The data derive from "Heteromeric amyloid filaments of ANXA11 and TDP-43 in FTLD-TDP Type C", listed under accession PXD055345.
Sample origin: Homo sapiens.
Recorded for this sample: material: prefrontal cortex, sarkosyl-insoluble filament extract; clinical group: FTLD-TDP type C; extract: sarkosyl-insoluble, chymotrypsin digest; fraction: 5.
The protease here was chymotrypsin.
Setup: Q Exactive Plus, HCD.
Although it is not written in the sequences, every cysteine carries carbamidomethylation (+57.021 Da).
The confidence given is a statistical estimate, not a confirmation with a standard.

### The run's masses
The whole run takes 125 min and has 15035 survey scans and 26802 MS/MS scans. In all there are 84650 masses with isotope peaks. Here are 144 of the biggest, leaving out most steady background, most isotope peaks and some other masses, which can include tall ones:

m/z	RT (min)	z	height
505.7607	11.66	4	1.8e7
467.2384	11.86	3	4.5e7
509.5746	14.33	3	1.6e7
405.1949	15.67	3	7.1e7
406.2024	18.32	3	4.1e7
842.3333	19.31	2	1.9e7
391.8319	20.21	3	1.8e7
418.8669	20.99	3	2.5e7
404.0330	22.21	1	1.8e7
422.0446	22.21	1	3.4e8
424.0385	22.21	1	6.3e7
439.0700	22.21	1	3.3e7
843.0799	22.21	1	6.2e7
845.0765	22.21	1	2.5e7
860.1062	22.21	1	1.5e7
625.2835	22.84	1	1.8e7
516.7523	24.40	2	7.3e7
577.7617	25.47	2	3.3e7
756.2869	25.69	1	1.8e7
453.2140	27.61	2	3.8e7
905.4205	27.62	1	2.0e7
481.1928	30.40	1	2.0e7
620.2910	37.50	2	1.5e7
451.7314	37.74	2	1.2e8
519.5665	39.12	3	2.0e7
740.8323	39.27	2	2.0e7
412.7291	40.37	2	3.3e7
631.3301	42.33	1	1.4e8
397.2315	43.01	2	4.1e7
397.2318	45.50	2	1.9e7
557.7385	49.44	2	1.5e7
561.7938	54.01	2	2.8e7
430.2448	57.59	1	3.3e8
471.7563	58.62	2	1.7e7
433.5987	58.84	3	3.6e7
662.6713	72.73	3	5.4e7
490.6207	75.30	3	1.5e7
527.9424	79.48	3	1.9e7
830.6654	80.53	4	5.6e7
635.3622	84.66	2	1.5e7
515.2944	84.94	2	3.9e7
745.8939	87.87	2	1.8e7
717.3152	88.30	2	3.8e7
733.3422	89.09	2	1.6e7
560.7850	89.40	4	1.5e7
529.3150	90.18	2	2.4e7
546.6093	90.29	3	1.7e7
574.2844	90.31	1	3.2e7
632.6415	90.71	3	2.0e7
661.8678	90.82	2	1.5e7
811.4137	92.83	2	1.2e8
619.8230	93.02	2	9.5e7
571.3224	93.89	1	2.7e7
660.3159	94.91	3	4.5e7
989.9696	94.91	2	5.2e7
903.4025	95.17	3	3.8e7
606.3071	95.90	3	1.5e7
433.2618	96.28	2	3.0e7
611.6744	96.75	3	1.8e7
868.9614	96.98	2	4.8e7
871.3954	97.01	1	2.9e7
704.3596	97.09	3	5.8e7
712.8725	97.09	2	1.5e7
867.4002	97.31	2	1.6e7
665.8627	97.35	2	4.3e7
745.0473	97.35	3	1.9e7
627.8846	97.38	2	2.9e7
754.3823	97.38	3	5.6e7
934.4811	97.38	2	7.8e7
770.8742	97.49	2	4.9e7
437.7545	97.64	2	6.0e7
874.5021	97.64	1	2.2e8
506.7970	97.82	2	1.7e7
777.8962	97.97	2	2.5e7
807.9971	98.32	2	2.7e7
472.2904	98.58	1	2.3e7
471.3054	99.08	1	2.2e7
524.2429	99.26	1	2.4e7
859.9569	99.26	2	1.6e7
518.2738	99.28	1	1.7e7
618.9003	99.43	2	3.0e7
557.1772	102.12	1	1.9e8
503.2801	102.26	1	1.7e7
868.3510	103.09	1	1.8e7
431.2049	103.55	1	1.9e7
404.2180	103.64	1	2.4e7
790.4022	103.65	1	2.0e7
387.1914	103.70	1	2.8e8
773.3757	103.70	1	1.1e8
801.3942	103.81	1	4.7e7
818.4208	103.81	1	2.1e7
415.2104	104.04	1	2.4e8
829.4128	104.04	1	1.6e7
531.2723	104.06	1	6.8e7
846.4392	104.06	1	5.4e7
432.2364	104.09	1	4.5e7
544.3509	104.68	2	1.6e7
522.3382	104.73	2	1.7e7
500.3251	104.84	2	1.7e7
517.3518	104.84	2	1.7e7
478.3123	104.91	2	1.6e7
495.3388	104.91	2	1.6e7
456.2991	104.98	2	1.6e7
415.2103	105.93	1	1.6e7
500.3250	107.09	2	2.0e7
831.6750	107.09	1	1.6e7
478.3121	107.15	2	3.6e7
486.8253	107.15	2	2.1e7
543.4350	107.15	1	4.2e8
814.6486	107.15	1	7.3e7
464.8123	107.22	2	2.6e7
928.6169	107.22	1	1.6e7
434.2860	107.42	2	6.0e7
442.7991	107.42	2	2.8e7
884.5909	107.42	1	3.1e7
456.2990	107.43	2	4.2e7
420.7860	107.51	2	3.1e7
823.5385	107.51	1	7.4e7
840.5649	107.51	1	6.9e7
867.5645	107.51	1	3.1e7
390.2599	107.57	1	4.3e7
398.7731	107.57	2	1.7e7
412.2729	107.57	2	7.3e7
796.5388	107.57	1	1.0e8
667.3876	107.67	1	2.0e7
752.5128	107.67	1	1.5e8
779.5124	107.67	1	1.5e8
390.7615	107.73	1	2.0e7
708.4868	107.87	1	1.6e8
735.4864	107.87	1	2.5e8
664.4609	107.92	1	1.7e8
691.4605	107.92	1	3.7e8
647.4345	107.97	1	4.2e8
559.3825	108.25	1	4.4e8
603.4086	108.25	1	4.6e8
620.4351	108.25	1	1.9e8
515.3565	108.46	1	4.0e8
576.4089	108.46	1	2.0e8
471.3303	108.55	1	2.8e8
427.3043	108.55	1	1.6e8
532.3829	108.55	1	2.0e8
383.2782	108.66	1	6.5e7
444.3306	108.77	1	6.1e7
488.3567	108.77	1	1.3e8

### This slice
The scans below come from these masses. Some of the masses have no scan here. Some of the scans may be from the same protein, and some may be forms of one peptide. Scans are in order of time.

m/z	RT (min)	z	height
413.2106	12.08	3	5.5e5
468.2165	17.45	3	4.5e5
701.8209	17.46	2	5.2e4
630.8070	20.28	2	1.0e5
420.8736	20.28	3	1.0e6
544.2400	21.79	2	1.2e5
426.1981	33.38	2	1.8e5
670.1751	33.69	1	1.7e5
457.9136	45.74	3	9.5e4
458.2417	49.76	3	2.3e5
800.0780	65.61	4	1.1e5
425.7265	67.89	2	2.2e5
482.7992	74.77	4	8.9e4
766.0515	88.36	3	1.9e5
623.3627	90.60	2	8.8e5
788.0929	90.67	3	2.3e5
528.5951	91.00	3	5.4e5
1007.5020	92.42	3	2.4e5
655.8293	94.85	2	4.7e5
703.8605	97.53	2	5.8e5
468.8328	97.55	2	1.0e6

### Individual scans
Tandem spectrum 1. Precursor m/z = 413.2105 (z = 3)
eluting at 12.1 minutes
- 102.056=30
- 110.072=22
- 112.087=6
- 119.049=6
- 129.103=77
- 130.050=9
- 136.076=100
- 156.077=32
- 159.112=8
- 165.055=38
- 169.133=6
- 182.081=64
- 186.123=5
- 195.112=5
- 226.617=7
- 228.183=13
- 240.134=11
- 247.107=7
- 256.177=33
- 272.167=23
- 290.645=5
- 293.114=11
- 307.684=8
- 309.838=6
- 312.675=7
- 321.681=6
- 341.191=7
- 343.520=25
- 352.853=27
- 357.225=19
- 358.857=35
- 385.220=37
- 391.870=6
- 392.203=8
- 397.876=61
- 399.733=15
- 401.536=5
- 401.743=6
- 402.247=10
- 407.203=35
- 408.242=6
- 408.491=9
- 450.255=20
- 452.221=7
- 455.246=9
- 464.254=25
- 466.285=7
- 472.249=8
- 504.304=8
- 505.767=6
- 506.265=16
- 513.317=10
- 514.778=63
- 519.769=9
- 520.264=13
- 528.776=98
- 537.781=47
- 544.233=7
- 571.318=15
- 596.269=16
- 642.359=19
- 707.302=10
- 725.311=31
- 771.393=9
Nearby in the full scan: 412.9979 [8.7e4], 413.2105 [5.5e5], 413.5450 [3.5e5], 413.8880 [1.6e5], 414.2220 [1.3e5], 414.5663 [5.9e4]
Peak assignments:
182.081,y1 +Y
596.269,y4 +REE
725.311,y5 +E
256.177,b2 +RV
385.220,b3 +E
513.317,b4 +K
642.359,b5 +E
321.681,b5++
399.733,b6++ +R
464.254,b7++ +E
528.776,b8++ +E
293.114,y2-H2O
707.302,y5-H2O
312.675,b5-H2O++
455.246,b7-H2O++
519.769,b8-H2O++
520.264,b8-NH3++
228.183,a2
357.225,a3
407.203,prec-H2O+++
544.233,internal EREE
102.056,imm. E
112.087,imm. R-NH3
136.076,imm. Y
Peptide call: RVEKEREEY
How sure: confident
Other possibilities: none found

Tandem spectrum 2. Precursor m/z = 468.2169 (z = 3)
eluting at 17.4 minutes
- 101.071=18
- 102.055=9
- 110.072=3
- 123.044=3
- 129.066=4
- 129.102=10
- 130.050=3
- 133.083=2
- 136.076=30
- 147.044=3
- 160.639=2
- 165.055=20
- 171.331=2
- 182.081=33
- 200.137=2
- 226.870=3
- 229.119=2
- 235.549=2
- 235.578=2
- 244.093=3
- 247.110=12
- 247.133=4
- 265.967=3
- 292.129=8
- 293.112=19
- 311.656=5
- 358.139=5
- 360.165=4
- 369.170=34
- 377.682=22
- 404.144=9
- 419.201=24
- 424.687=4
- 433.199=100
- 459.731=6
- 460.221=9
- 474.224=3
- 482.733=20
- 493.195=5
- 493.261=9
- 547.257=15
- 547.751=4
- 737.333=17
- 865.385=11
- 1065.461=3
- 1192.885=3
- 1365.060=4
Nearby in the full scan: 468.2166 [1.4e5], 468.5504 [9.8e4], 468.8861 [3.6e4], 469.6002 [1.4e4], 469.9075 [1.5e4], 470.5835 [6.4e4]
Peak assignments:
182.081,y1 +Y
493.261,b4
247.133,b4++
311.656,b5++ +E
737.333,b6 +D
369.170,b6++
865.385,b7 +Q
433.199,b7++
482.733,b8++ +V
547.257,b9++ +E
292.129,y2-H2O
293.112,y2-NH3
360.165,b6-H2O++
424.687,b7-NH3++
474.224,b8-NH3++
229.119,internal VE
244.093,internal DQ
101.071,imm. Q
102.055,imm. E
110.072,imm. H
136.076,imm. Y
Peptide call: RAQHEDQVEQY
How sure: confident
Other possibilities: none found

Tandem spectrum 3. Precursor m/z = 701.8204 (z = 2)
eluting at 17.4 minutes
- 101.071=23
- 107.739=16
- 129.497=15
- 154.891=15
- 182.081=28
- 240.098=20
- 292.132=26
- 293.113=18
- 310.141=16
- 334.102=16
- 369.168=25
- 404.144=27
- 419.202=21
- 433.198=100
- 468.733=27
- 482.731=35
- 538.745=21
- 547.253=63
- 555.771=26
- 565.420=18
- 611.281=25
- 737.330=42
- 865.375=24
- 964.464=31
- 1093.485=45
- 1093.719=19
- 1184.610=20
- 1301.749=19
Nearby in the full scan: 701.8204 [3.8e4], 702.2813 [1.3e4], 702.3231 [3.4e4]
Same neutral mass as scan 2, in a different charge state and at about the same time. Shared peaks include scan 2's b6, b6++, b7++, b8++, b9++ and y1.
Peak assignments:
182.081,y1 +Y
310.141,y2 +Q
737.330,b6
369.168,b6++
433.198,b7++ +Q
964.464,b8 +V
482.731,b8++
547.253,b9++ +E
611.281,b10++ +Q
293.113,y2-NH3
538.745,b9-NH3++
101.071,imm. Q
Peptide call: RAQHEDQVEQY
How sure: confident
Other possibilities: none found

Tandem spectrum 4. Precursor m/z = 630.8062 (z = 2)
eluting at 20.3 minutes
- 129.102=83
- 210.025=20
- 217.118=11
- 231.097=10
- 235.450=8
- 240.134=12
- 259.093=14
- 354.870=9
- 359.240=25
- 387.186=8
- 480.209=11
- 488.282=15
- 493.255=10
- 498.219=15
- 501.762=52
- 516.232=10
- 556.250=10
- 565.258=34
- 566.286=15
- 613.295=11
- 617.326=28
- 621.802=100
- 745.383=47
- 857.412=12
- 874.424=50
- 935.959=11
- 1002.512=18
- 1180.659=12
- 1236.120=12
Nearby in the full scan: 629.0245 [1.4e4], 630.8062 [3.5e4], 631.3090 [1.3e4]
Peak assignments:
359.240,y3 +ARL
488.282,y4 +E
617.326,y5 +E
745.383,y6 +Q
874.424,y7 +E
1002.512,y8 +K
501.762,y8++
566.286,y9++ +E
259.093,b2 +EE
387.186,b3 +K
516.232,b4 +E
565.258,b9++
493.255,y8-NH3++
498.219,b4-H2O
556.250,b9-H2O++
231.097,a2
621.802,prec-H2O++
Peptide call: EEKEQEEARL
How sure: confident
Other possibilities: none found

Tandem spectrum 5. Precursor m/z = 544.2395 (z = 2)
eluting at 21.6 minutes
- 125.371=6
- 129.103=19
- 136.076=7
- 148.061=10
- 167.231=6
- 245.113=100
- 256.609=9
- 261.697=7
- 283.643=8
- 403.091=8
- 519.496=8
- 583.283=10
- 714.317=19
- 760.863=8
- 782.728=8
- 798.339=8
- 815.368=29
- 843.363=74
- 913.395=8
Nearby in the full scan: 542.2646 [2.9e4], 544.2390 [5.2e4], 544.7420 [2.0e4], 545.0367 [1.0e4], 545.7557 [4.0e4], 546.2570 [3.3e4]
Peak assignments:
148.061,y1 +E
245.113,y2 +P
583.283,b5
714.317,b6 +M
843.363,b7 +E
815.368,a7
Peptide call: RPEEAMEPE
How sure: confident
Other possibilities: none found

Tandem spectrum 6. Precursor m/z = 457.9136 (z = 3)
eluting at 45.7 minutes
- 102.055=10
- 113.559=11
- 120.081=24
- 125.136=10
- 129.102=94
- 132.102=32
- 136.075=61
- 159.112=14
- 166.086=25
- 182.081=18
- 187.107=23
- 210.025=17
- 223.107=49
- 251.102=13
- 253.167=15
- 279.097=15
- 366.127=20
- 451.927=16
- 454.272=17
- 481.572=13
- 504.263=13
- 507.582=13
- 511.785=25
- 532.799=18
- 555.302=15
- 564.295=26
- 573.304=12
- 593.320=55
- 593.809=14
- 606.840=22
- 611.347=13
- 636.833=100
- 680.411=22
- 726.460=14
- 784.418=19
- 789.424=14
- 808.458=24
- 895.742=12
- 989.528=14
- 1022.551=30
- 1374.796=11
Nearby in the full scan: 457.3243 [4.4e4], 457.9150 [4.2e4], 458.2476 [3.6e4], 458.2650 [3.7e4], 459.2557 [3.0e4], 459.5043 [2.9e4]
Peak assignments:
182.081,y1 +Y
680.411,y5
808.458,y6 +Q
454.272,y7++ +V
1022.551,y8 +D
511.785,y8++
593.320,y9++ +Y
636.833,y10++ +S
187.107,b2 +VS
159.112,a2
366.127,internal SYD
136.075,imm. Y
Peptide call: VSYDVQKRTIY
How sure: confident
Other possibilities: none found

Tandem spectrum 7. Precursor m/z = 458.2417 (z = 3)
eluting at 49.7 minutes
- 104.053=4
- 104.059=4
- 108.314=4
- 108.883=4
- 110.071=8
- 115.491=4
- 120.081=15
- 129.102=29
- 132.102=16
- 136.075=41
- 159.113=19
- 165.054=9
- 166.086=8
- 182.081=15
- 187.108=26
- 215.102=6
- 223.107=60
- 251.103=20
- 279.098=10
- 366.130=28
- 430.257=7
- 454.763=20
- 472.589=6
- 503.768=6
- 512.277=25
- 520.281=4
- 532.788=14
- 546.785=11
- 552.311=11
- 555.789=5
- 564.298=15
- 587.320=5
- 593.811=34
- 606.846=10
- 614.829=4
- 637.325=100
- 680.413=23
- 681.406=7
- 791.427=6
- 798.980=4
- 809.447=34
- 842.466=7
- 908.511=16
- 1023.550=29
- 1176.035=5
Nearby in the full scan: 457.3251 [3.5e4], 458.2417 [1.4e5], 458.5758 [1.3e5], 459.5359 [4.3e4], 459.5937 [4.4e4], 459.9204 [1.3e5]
Compared with scan 6, this peptide measures about 0.98 Da heavier. The peaks in common include that scan's b2, y1 and y5. Moved by the same mass, divided by the ion's charge: scan 6's y6 to 809.447, y7++ to 454.763, y8 to 1023.550, y8++ to 512.277, y9++ to 593.811.
Peak assignments:
182.081,y1 +Y
552.311,y4 +RTI
680.413,y5 +K
809.447,y6 +Q(deam)
908.511,y7 +V
454.763,y7++
1023.550,y8 +D
512.277,y8++
593.811,y9++ +Y
637.325,y10++ +S
187.108,b2 +VS
791.427,y6-H2O
503.768,y8-NH3++
587.320,b10-H2O++
159.113,a2
215.102,internal DV
223.107,internal SY-CO
251.103,internal SY
279.098,internal YD
366.130,internal SYD
136.075,imm. Y
Peptide call: VSYDVQ(deam)KRTIY
How sure: confident
Other possibilities: none found

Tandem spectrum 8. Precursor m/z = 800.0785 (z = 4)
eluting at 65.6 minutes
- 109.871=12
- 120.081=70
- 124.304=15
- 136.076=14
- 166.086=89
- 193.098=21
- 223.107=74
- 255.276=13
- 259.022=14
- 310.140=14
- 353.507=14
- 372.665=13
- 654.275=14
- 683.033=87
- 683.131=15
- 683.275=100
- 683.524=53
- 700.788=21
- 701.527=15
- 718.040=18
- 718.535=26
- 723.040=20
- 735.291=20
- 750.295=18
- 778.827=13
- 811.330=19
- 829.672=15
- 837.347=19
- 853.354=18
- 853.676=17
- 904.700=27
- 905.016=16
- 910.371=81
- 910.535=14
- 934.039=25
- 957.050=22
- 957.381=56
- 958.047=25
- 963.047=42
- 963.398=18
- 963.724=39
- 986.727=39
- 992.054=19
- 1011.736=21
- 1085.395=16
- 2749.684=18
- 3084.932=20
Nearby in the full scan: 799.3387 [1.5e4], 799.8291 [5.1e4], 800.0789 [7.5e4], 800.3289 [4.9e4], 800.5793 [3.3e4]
Peak assignments: none made
Peptide call: not identified

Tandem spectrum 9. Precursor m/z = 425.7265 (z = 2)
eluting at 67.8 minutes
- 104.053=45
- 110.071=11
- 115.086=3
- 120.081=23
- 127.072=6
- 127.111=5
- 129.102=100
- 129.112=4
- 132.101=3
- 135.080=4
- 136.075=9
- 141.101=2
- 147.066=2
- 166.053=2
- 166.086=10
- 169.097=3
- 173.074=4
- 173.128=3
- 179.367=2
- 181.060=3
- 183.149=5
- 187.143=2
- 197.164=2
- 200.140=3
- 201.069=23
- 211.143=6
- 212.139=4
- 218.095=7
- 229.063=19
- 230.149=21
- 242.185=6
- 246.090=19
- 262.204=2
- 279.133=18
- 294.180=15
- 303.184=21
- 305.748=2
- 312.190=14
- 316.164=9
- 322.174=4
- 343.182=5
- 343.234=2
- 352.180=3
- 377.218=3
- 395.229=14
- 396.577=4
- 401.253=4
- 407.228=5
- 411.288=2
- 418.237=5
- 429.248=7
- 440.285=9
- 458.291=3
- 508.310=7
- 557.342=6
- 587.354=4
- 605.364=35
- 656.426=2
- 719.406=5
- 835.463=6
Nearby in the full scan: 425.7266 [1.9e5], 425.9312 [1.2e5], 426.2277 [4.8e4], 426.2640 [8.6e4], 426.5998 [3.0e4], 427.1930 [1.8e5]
Peak assignments:
166.086,y1 +F
294.180,y2 +K
395.229,y3 +T
508.310,y4 +L
605.364,y5 +P
303.184,y5++
719.406,y6 +N
246.090,b2 +MN
377.218,y3-H2O
587.354,y5-H2O
229.063,b2-NH3
218.095,a2
312.190,internal PLT
343.234,internal LTK
440.285,internal PLTK
104.053,imm. M
120.081,imm. F
Peptide call: MNPLTKF
How sure: confident
Other possibilities: none found

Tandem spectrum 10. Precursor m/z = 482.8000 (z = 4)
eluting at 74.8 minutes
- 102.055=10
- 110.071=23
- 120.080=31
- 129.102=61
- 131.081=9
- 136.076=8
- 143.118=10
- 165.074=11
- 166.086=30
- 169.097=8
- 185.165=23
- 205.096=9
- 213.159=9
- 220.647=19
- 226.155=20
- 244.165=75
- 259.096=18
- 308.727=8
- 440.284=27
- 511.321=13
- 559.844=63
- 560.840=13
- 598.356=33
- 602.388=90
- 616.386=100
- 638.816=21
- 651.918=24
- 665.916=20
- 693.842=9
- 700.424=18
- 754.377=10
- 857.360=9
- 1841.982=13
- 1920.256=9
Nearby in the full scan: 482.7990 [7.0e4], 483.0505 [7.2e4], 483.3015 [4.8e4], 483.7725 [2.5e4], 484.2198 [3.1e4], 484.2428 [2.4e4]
Peak assignments:
244.165,y2 +PK
440.284,y4 +PV
220.647,y4++
511.321,y5 +A
598.356,y6 +S
559.844,b11++
616.386,b12++ +I
665.916,b13++ +V
129.102,y1-H2O
226.155,y2-H2O
120.080,b2-NH3++
700.424,b14-H2O++
169.097,internal PA
185.165,internal IV-CO
213.159,internal IV
Peptide call: VRLIPAPRGTGIVSAPVPK
How sure: probable
Other possibilities: none found

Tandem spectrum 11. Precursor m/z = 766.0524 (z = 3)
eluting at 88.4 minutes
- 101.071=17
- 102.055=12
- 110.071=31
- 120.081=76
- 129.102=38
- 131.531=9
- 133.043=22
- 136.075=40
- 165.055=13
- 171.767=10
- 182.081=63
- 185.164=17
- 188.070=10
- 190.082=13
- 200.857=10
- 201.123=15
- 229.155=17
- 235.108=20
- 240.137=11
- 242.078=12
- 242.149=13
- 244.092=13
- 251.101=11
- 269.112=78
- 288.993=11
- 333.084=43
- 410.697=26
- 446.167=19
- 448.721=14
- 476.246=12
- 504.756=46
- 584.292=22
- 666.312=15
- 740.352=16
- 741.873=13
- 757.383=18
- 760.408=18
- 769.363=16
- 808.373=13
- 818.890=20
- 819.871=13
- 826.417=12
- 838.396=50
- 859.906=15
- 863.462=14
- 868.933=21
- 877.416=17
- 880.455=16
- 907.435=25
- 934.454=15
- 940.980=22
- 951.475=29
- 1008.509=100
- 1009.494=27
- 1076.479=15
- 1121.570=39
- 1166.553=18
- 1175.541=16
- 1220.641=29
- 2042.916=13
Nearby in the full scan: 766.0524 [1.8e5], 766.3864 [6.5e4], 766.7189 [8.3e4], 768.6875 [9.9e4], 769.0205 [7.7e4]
Peak assignments:
182.081,y1 +Y
269.112,y2 +S
1076.479,y9
1175.541,y10 +V
666.312,b6
838.396,b8 +TA
951.475,b9 +L
476.246,b9++
1008.509,b10 +G
504.756,b10++
1121.570,b11 +I
1220.641,b12 +V
826.417,b16++
940.980,b18++ +TQ
251.101,y2-H2O
410.697,b8-H2O++
934.454,b9-NH3
760.408,b15-NH3++
235.108,internal FS
242.149,internal ALG
101.071,imm. Q
102.055,imm. E
120.081,imm. F
136.075,imm. Y
Peptide call: RPEAPDTALGIVSTKDTQFSY
How sure: probable
Other possibilities: none found

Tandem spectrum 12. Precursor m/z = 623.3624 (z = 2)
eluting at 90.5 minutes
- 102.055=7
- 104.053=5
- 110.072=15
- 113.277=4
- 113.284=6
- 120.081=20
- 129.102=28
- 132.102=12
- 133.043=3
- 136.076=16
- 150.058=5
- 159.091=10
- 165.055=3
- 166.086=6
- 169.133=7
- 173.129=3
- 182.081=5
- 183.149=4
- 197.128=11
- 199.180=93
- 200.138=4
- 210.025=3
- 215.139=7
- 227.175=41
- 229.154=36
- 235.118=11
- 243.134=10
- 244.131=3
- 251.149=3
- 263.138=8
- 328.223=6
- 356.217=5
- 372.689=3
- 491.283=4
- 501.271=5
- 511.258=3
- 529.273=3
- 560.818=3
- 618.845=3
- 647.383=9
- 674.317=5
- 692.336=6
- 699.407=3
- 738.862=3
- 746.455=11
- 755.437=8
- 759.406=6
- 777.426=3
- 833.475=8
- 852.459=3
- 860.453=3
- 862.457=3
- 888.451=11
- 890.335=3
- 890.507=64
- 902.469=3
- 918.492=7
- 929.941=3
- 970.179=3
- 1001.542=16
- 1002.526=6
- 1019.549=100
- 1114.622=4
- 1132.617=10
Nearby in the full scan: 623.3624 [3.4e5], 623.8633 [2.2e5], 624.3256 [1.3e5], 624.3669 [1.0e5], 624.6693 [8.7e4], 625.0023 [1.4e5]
Peak assignments:
132.102,y1 +L
328.223,y3 +PV
491.283,y4 +Y
647.383,y5 +R
746.455,y6 +V
833.475,y7 +S
890.507,y8 +G
1019.549,y9 +E
227.175,b2 +LL
356.217,b3 +E
755.437,b7
918.492,b8 +Y
1114.622,b10 +PV
1001.542,y9-H2O
1002.526,y9-NH3
501.271,y9-H2O++
199.180,a2
169.133,internal PV-CO
197.128,internal PV
215.139,internal LE-CO
243.134,internal LE
244.131,internal GSV
102.055,imm. E
136.076,imm. Y
Peptide call: LLEGSVRYPVL
How sure: confident
Other possibilities: none found

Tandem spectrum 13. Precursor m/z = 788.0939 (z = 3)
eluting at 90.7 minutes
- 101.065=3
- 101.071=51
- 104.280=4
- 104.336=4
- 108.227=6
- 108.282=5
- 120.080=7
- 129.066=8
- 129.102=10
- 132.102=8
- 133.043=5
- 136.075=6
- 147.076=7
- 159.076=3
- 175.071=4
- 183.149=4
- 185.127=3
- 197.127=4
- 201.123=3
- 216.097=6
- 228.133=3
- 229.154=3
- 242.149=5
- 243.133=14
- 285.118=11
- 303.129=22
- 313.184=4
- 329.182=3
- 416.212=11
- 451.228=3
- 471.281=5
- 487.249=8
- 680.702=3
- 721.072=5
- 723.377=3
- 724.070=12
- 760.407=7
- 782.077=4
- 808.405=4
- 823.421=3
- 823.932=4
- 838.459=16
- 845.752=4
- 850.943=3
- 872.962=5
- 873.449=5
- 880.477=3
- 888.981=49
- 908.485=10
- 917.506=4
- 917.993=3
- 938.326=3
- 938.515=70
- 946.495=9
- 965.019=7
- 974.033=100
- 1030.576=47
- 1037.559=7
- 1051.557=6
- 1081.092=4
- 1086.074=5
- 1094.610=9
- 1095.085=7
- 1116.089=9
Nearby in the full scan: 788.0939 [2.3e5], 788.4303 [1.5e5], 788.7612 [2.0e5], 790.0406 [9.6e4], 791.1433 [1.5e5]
Peak assignments:
132.102,y1 +L
471.281,y4 +PLE
760.407,y14++
838.459,y16++ +VG
888.981,y17++ +T
938.515,y18++ +V
974.033,y19++ +A
1030.576,y20++ +L
1094.610,y21++ +Q
175.071,b2 +SS
303.129,b3 +Q
416.212,b4 +L
487.249,b5 +A
946.495,b19++
1051.557,b21++ +PL
1116.089,b22++ +E
243.133,y2-H2O
880.477,y17-NH3++
965.019,y19-H2O++
285.118,b3-H2O
147.076,a2
185.127,internal LA
201.123,internal VT
216.097,internal SQ
242.149,internal QL
313.184,internal QLA
329.182,internal SQL
101.071,imm. Q
Peptide call: SSQLAVTVGPGERRIGPGEPLEL
How sure: probable
Other possibilities: none found

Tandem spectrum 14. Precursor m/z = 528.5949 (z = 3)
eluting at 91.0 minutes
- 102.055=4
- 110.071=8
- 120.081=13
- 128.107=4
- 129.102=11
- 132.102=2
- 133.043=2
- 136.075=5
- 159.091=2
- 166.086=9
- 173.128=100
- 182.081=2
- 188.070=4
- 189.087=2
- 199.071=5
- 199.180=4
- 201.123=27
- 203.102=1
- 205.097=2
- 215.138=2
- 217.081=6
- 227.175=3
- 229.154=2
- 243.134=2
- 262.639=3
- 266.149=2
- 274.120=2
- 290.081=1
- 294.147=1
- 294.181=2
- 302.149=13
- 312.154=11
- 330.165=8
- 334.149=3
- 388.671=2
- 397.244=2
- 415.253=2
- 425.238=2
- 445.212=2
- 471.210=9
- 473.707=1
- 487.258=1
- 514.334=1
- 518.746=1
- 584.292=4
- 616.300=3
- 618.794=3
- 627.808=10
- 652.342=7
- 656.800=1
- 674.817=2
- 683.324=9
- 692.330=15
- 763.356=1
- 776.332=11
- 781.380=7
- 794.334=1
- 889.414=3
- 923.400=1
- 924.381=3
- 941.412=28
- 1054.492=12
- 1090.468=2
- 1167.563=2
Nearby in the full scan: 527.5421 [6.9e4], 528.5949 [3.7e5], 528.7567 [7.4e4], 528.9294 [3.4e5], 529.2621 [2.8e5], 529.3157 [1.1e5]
Peak assignments:
166.086,y1 +F
294.181,y2 +K
652.342,y5 +SRD
781.380,y6 +E
941.412,y7 +C
471.210,y7++
1054.492,y8 +I
584.292,y9++ +L
627.808,y10++ +S
692.330,y11++ +E
201.123,b2 +SL
330.165,b3 +E
923.400,y7-H2O
924.381,y7-NH3
518.746,y8-H2O++
683.324,y11-H2O++
312.154,b3-H2O
173.128,a2
189.087,internal ES-CO
199.071,internal ES-H2O
199.180,internal LI-CO
215.138,internal LE-CO
217.081,internal ES
227.175,internal LI
243.134,internal LE
274.120,internal IC
290.081,internal CE
487.258,internal SRDK
102.055,imm. E
120.081,imm. F
133.043,imm. C(cam)
Peptide call: SLESLICESRDKF
How sure: confident
Other possibilities: none found

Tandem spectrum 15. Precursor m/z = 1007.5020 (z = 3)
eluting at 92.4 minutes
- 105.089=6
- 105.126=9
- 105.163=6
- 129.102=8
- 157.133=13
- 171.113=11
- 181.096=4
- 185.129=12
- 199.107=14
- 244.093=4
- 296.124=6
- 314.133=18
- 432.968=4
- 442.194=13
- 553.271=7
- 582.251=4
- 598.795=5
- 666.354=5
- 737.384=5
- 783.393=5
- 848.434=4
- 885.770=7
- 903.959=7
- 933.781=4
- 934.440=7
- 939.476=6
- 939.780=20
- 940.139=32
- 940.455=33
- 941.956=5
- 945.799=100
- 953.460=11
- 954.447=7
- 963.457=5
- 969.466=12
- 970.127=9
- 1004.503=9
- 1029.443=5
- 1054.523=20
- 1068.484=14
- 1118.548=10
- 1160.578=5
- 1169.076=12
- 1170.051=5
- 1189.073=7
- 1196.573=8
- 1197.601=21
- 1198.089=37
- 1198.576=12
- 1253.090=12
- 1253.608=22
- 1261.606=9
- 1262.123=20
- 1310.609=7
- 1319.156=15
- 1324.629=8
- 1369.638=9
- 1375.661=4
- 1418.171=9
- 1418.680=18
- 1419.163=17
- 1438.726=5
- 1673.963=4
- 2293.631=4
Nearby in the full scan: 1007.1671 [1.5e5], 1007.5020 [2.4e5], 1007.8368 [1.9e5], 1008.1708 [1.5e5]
Peak assignments:
553.271,y4
666.354,y5 +I
737.384,y6 +A
953.460,y8 +SE
1068.484,y9 +D
1196.573,y10 +K
598.795,y10++
1324.629,y11 +Q
783.393,y13++ +QL
903.959,y15++ +LQ
939.476,y16++ +A
1054.523,y18++ +TE
1118.548,y19++ +Q
1169.076,y20++ +T
1197.601,y21++ +G
1261.606,y22++ +Q
1319.156,y23++ +D
1369.638,y24++ +T
1418.171,y25++ +P
969.466,y26+++ +A
185.129,b2 +IA
848.434,y7-H2O
1160.578,y20-NH3++
1189.073,y21-NH3++
1253.090,y22-NH3++
1310.609,y23-NH3++
157.133,a2
314.133,internal PTD
1418.680,y25++ 13C
Peptide call: IAPTDQGTQTEALQQLQKDSEAIRSQY at M+1
How sure: confident
Other possibilities: none found

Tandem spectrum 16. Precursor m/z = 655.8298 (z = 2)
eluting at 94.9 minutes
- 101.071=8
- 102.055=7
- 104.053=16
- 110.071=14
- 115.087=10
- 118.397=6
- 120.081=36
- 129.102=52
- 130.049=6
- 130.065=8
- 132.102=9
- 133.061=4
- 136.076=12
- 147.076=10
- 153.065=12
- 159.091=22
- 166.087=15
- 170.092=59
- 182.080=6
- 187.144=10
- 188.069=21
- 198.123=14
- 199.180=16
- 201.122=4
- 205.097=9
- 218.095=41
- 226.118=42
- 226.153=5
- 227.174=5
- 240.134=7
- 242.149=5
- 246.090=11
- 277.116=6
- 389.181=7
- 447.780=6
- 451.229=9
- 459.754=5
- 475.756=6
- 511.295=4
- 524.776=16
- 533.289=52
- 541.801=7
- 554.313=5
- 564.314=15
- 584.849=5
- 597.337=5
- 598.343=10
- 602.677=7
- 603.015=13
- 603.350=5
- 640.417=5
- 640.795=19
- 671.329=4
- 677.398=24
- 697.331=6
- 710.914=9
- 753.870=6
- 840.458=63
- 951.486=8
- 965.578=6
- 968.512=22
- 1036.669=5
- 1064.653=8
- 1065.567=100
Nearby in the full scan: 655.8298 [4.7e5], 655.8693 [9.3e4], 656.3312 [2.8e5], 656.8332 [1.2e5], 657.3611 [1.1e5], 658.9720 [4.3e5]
Peak assignments:
166.087,y1 +F
451.229,y3 +RE
564.314,y4 +L
677.398,y5 +I
840.458,y6 +Y
968.512,y7 +Q
1065.567,y8 +P
533.289,y8++
246.090,b2 +NM
277.116,y2-H2O
951.486,y7-NH3
475.756,y7-H2O++
524.776,y8-NH3++
218.095,a2
198.123,internal PQ-CO
199.180,internal IL-CO
226.118,internal PQ
227.174,internal IL
389.181,internal PQY
101.071,imm. Q
102.055,imm. E
104.053,imm. M
120.081,imm. F
136.076,imm. Y
Peptide call: NMPQYILREF
How sure: confident
Other possibilities: none found

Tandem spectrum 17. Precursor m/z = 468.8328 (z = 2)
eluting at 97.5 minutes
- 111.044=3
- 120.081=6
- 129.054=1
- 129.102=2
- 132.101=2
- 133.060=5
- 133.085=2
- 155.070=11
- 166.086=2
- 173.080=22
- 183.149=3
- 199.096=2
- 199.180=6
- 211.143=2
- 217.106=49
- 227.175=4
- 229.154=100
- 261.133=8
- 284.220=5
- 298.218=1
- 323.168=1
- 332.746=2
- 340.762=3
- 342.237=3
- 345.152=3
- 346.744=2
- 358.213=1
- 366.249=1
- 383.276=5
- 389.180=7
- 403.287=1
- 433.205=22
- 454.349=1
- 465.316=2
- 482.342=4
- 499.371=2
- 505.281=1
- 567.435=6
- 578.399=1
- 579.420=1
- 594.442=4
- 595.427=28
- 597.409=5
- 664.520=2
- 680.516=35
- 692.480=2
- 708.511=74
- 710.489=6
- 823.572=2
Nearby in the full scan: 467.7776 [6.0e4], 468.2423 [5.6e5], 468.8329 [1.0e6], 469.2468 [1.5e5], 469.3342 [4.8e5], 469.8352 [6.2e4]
Peak assignments:
132.101,y1 +L
229.154,y2 +P
342.237,y3 +L
710.489,y6 +RVL
823.572,y7 +I
227.175,b2 +LI
383.276,b3 +R
482.342,b4 +V
595.427,b5 +L
298.218,b5++
708.511,b6 +L
403.287,b7++ +P
211.143,y2-H2O
366.249,b3-NH3
465.316,b4-NH3
578.399,b5-NH3
199.180,a2
454.349,a4
567.435,a5
680.516,a6
Peptide call: LIRVLLPL
How sure: confident
Other possibilities: none found

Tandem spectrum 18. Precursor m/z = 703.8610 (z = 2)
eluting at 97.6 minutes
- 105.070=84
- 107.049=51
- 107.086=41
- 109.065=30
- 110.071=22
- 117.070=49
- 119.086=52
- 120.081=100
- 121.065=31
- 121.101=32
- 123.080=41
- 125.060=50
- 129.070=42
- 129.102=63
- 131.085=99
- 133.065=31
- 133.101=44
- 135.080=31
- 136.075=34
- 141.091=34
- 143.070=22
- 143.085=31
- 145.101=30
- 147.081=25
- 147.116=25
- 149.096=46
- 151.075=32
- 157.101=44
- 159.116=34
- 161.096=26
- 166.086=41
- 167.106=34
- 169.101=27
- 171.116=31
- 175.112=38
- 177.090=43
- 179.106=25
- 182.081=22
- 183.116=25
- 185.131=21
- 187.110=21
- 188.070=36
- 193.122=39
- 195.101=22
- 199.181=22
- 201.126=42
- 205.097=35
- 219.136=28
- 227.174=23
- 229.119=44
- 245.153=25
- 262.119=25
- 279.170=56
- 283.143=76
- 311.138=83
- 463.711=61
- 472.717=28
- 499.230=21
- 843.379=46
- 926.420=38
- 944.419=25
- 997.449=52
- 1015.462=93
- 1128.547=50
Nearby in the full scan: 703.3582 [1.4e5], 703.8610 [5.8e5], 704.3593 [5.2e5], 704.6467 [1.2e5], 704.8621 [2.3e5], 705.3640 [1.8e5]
Peak assignments:
166.086,y1 +F
279.170,y2 +I
843.379,b7
944.419,b8 +T
472.717,b8++
1015.462,b9 +A
1128.547,b10 +I
926.420,b8-H2O
463.711,b8-H2O++
997.449,b9-H2O
499.230,b9-H2O++
110.071,imm. H
120.081,imm. F
Peptide call: IHCFEGVTAIIF
How sure: probable
Other possibilities: none found

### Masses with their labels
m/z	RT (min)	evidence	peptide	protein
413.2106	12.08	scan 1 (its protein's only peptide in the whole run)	RVEKEREEY	IFT81 (rests on one peptide)
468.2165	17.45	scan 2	RAQHEDQVEQY	LMNA
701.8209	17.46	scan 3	RAQHEDQVEQY	LMNA
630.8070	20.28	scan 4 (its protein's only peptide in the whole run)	EEKEQEEARL	DDX23 (rests on one peptide)
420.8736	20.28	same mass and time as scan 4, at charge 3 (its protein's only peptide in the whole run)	EEKEQEEARL	DDX23 (rests on one peptide)
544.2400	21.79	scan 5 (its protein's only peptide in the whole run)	RPEEAMEPE	CAMKK2 (rests on one peptide)
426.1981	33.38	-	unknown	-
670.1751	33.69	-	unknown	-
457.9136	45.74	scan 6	VSYDVQKRTIY	TMEM106B
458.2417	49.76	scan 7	VSYDVQ(deam)KRTIY	TMEM106B
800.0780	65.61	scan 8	unknown	-
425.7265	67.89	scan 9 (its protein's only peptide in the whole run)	MNPLTKF	SLC17A7 (rests on one peptide)
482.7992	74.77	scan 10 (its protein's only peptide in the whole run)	VRLIPAPRGTGIVSAPVPK	RPS2 (rests on one peptide)
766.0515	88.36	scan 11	RPEAPDTALGIVSTKDTQFSY	IGSF8
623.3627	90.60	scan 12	LLEGSVRYPVL	HAPLN2
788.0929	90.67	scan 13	SSQLAVTVGPGERRIGPGEPLEL	IGSF8
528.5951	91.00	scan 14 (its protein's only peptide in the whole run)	SLESLICESRDKF	MYO6 (rests on one peptide)
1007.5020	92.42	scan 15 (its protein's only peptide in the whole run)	IAPTDQGTQTEALQQLQKDSEAIRSQY at M+1	MPP1 (rests on one peptide)
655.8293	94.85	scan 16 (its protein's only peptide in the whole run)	NMPQYILREF	PTPRS (or a close relative) (rests on one peptide)
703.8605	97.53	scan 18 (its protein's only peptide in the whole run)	IHCFEGVTAIIF	GNAI1 (or a close relative) (rests on one peptide)
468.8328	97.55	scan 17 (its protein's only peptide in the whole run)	LIRVLLPL	PPP2R5D (rests on one peptide)

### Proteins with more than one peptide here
- Scans 11 and 13: 2 peptides of Immunoglobulin superfamily member 8 (IGSF8, Q969P0). These scans cover residues 68-88 and 302-324 of its 613 residues.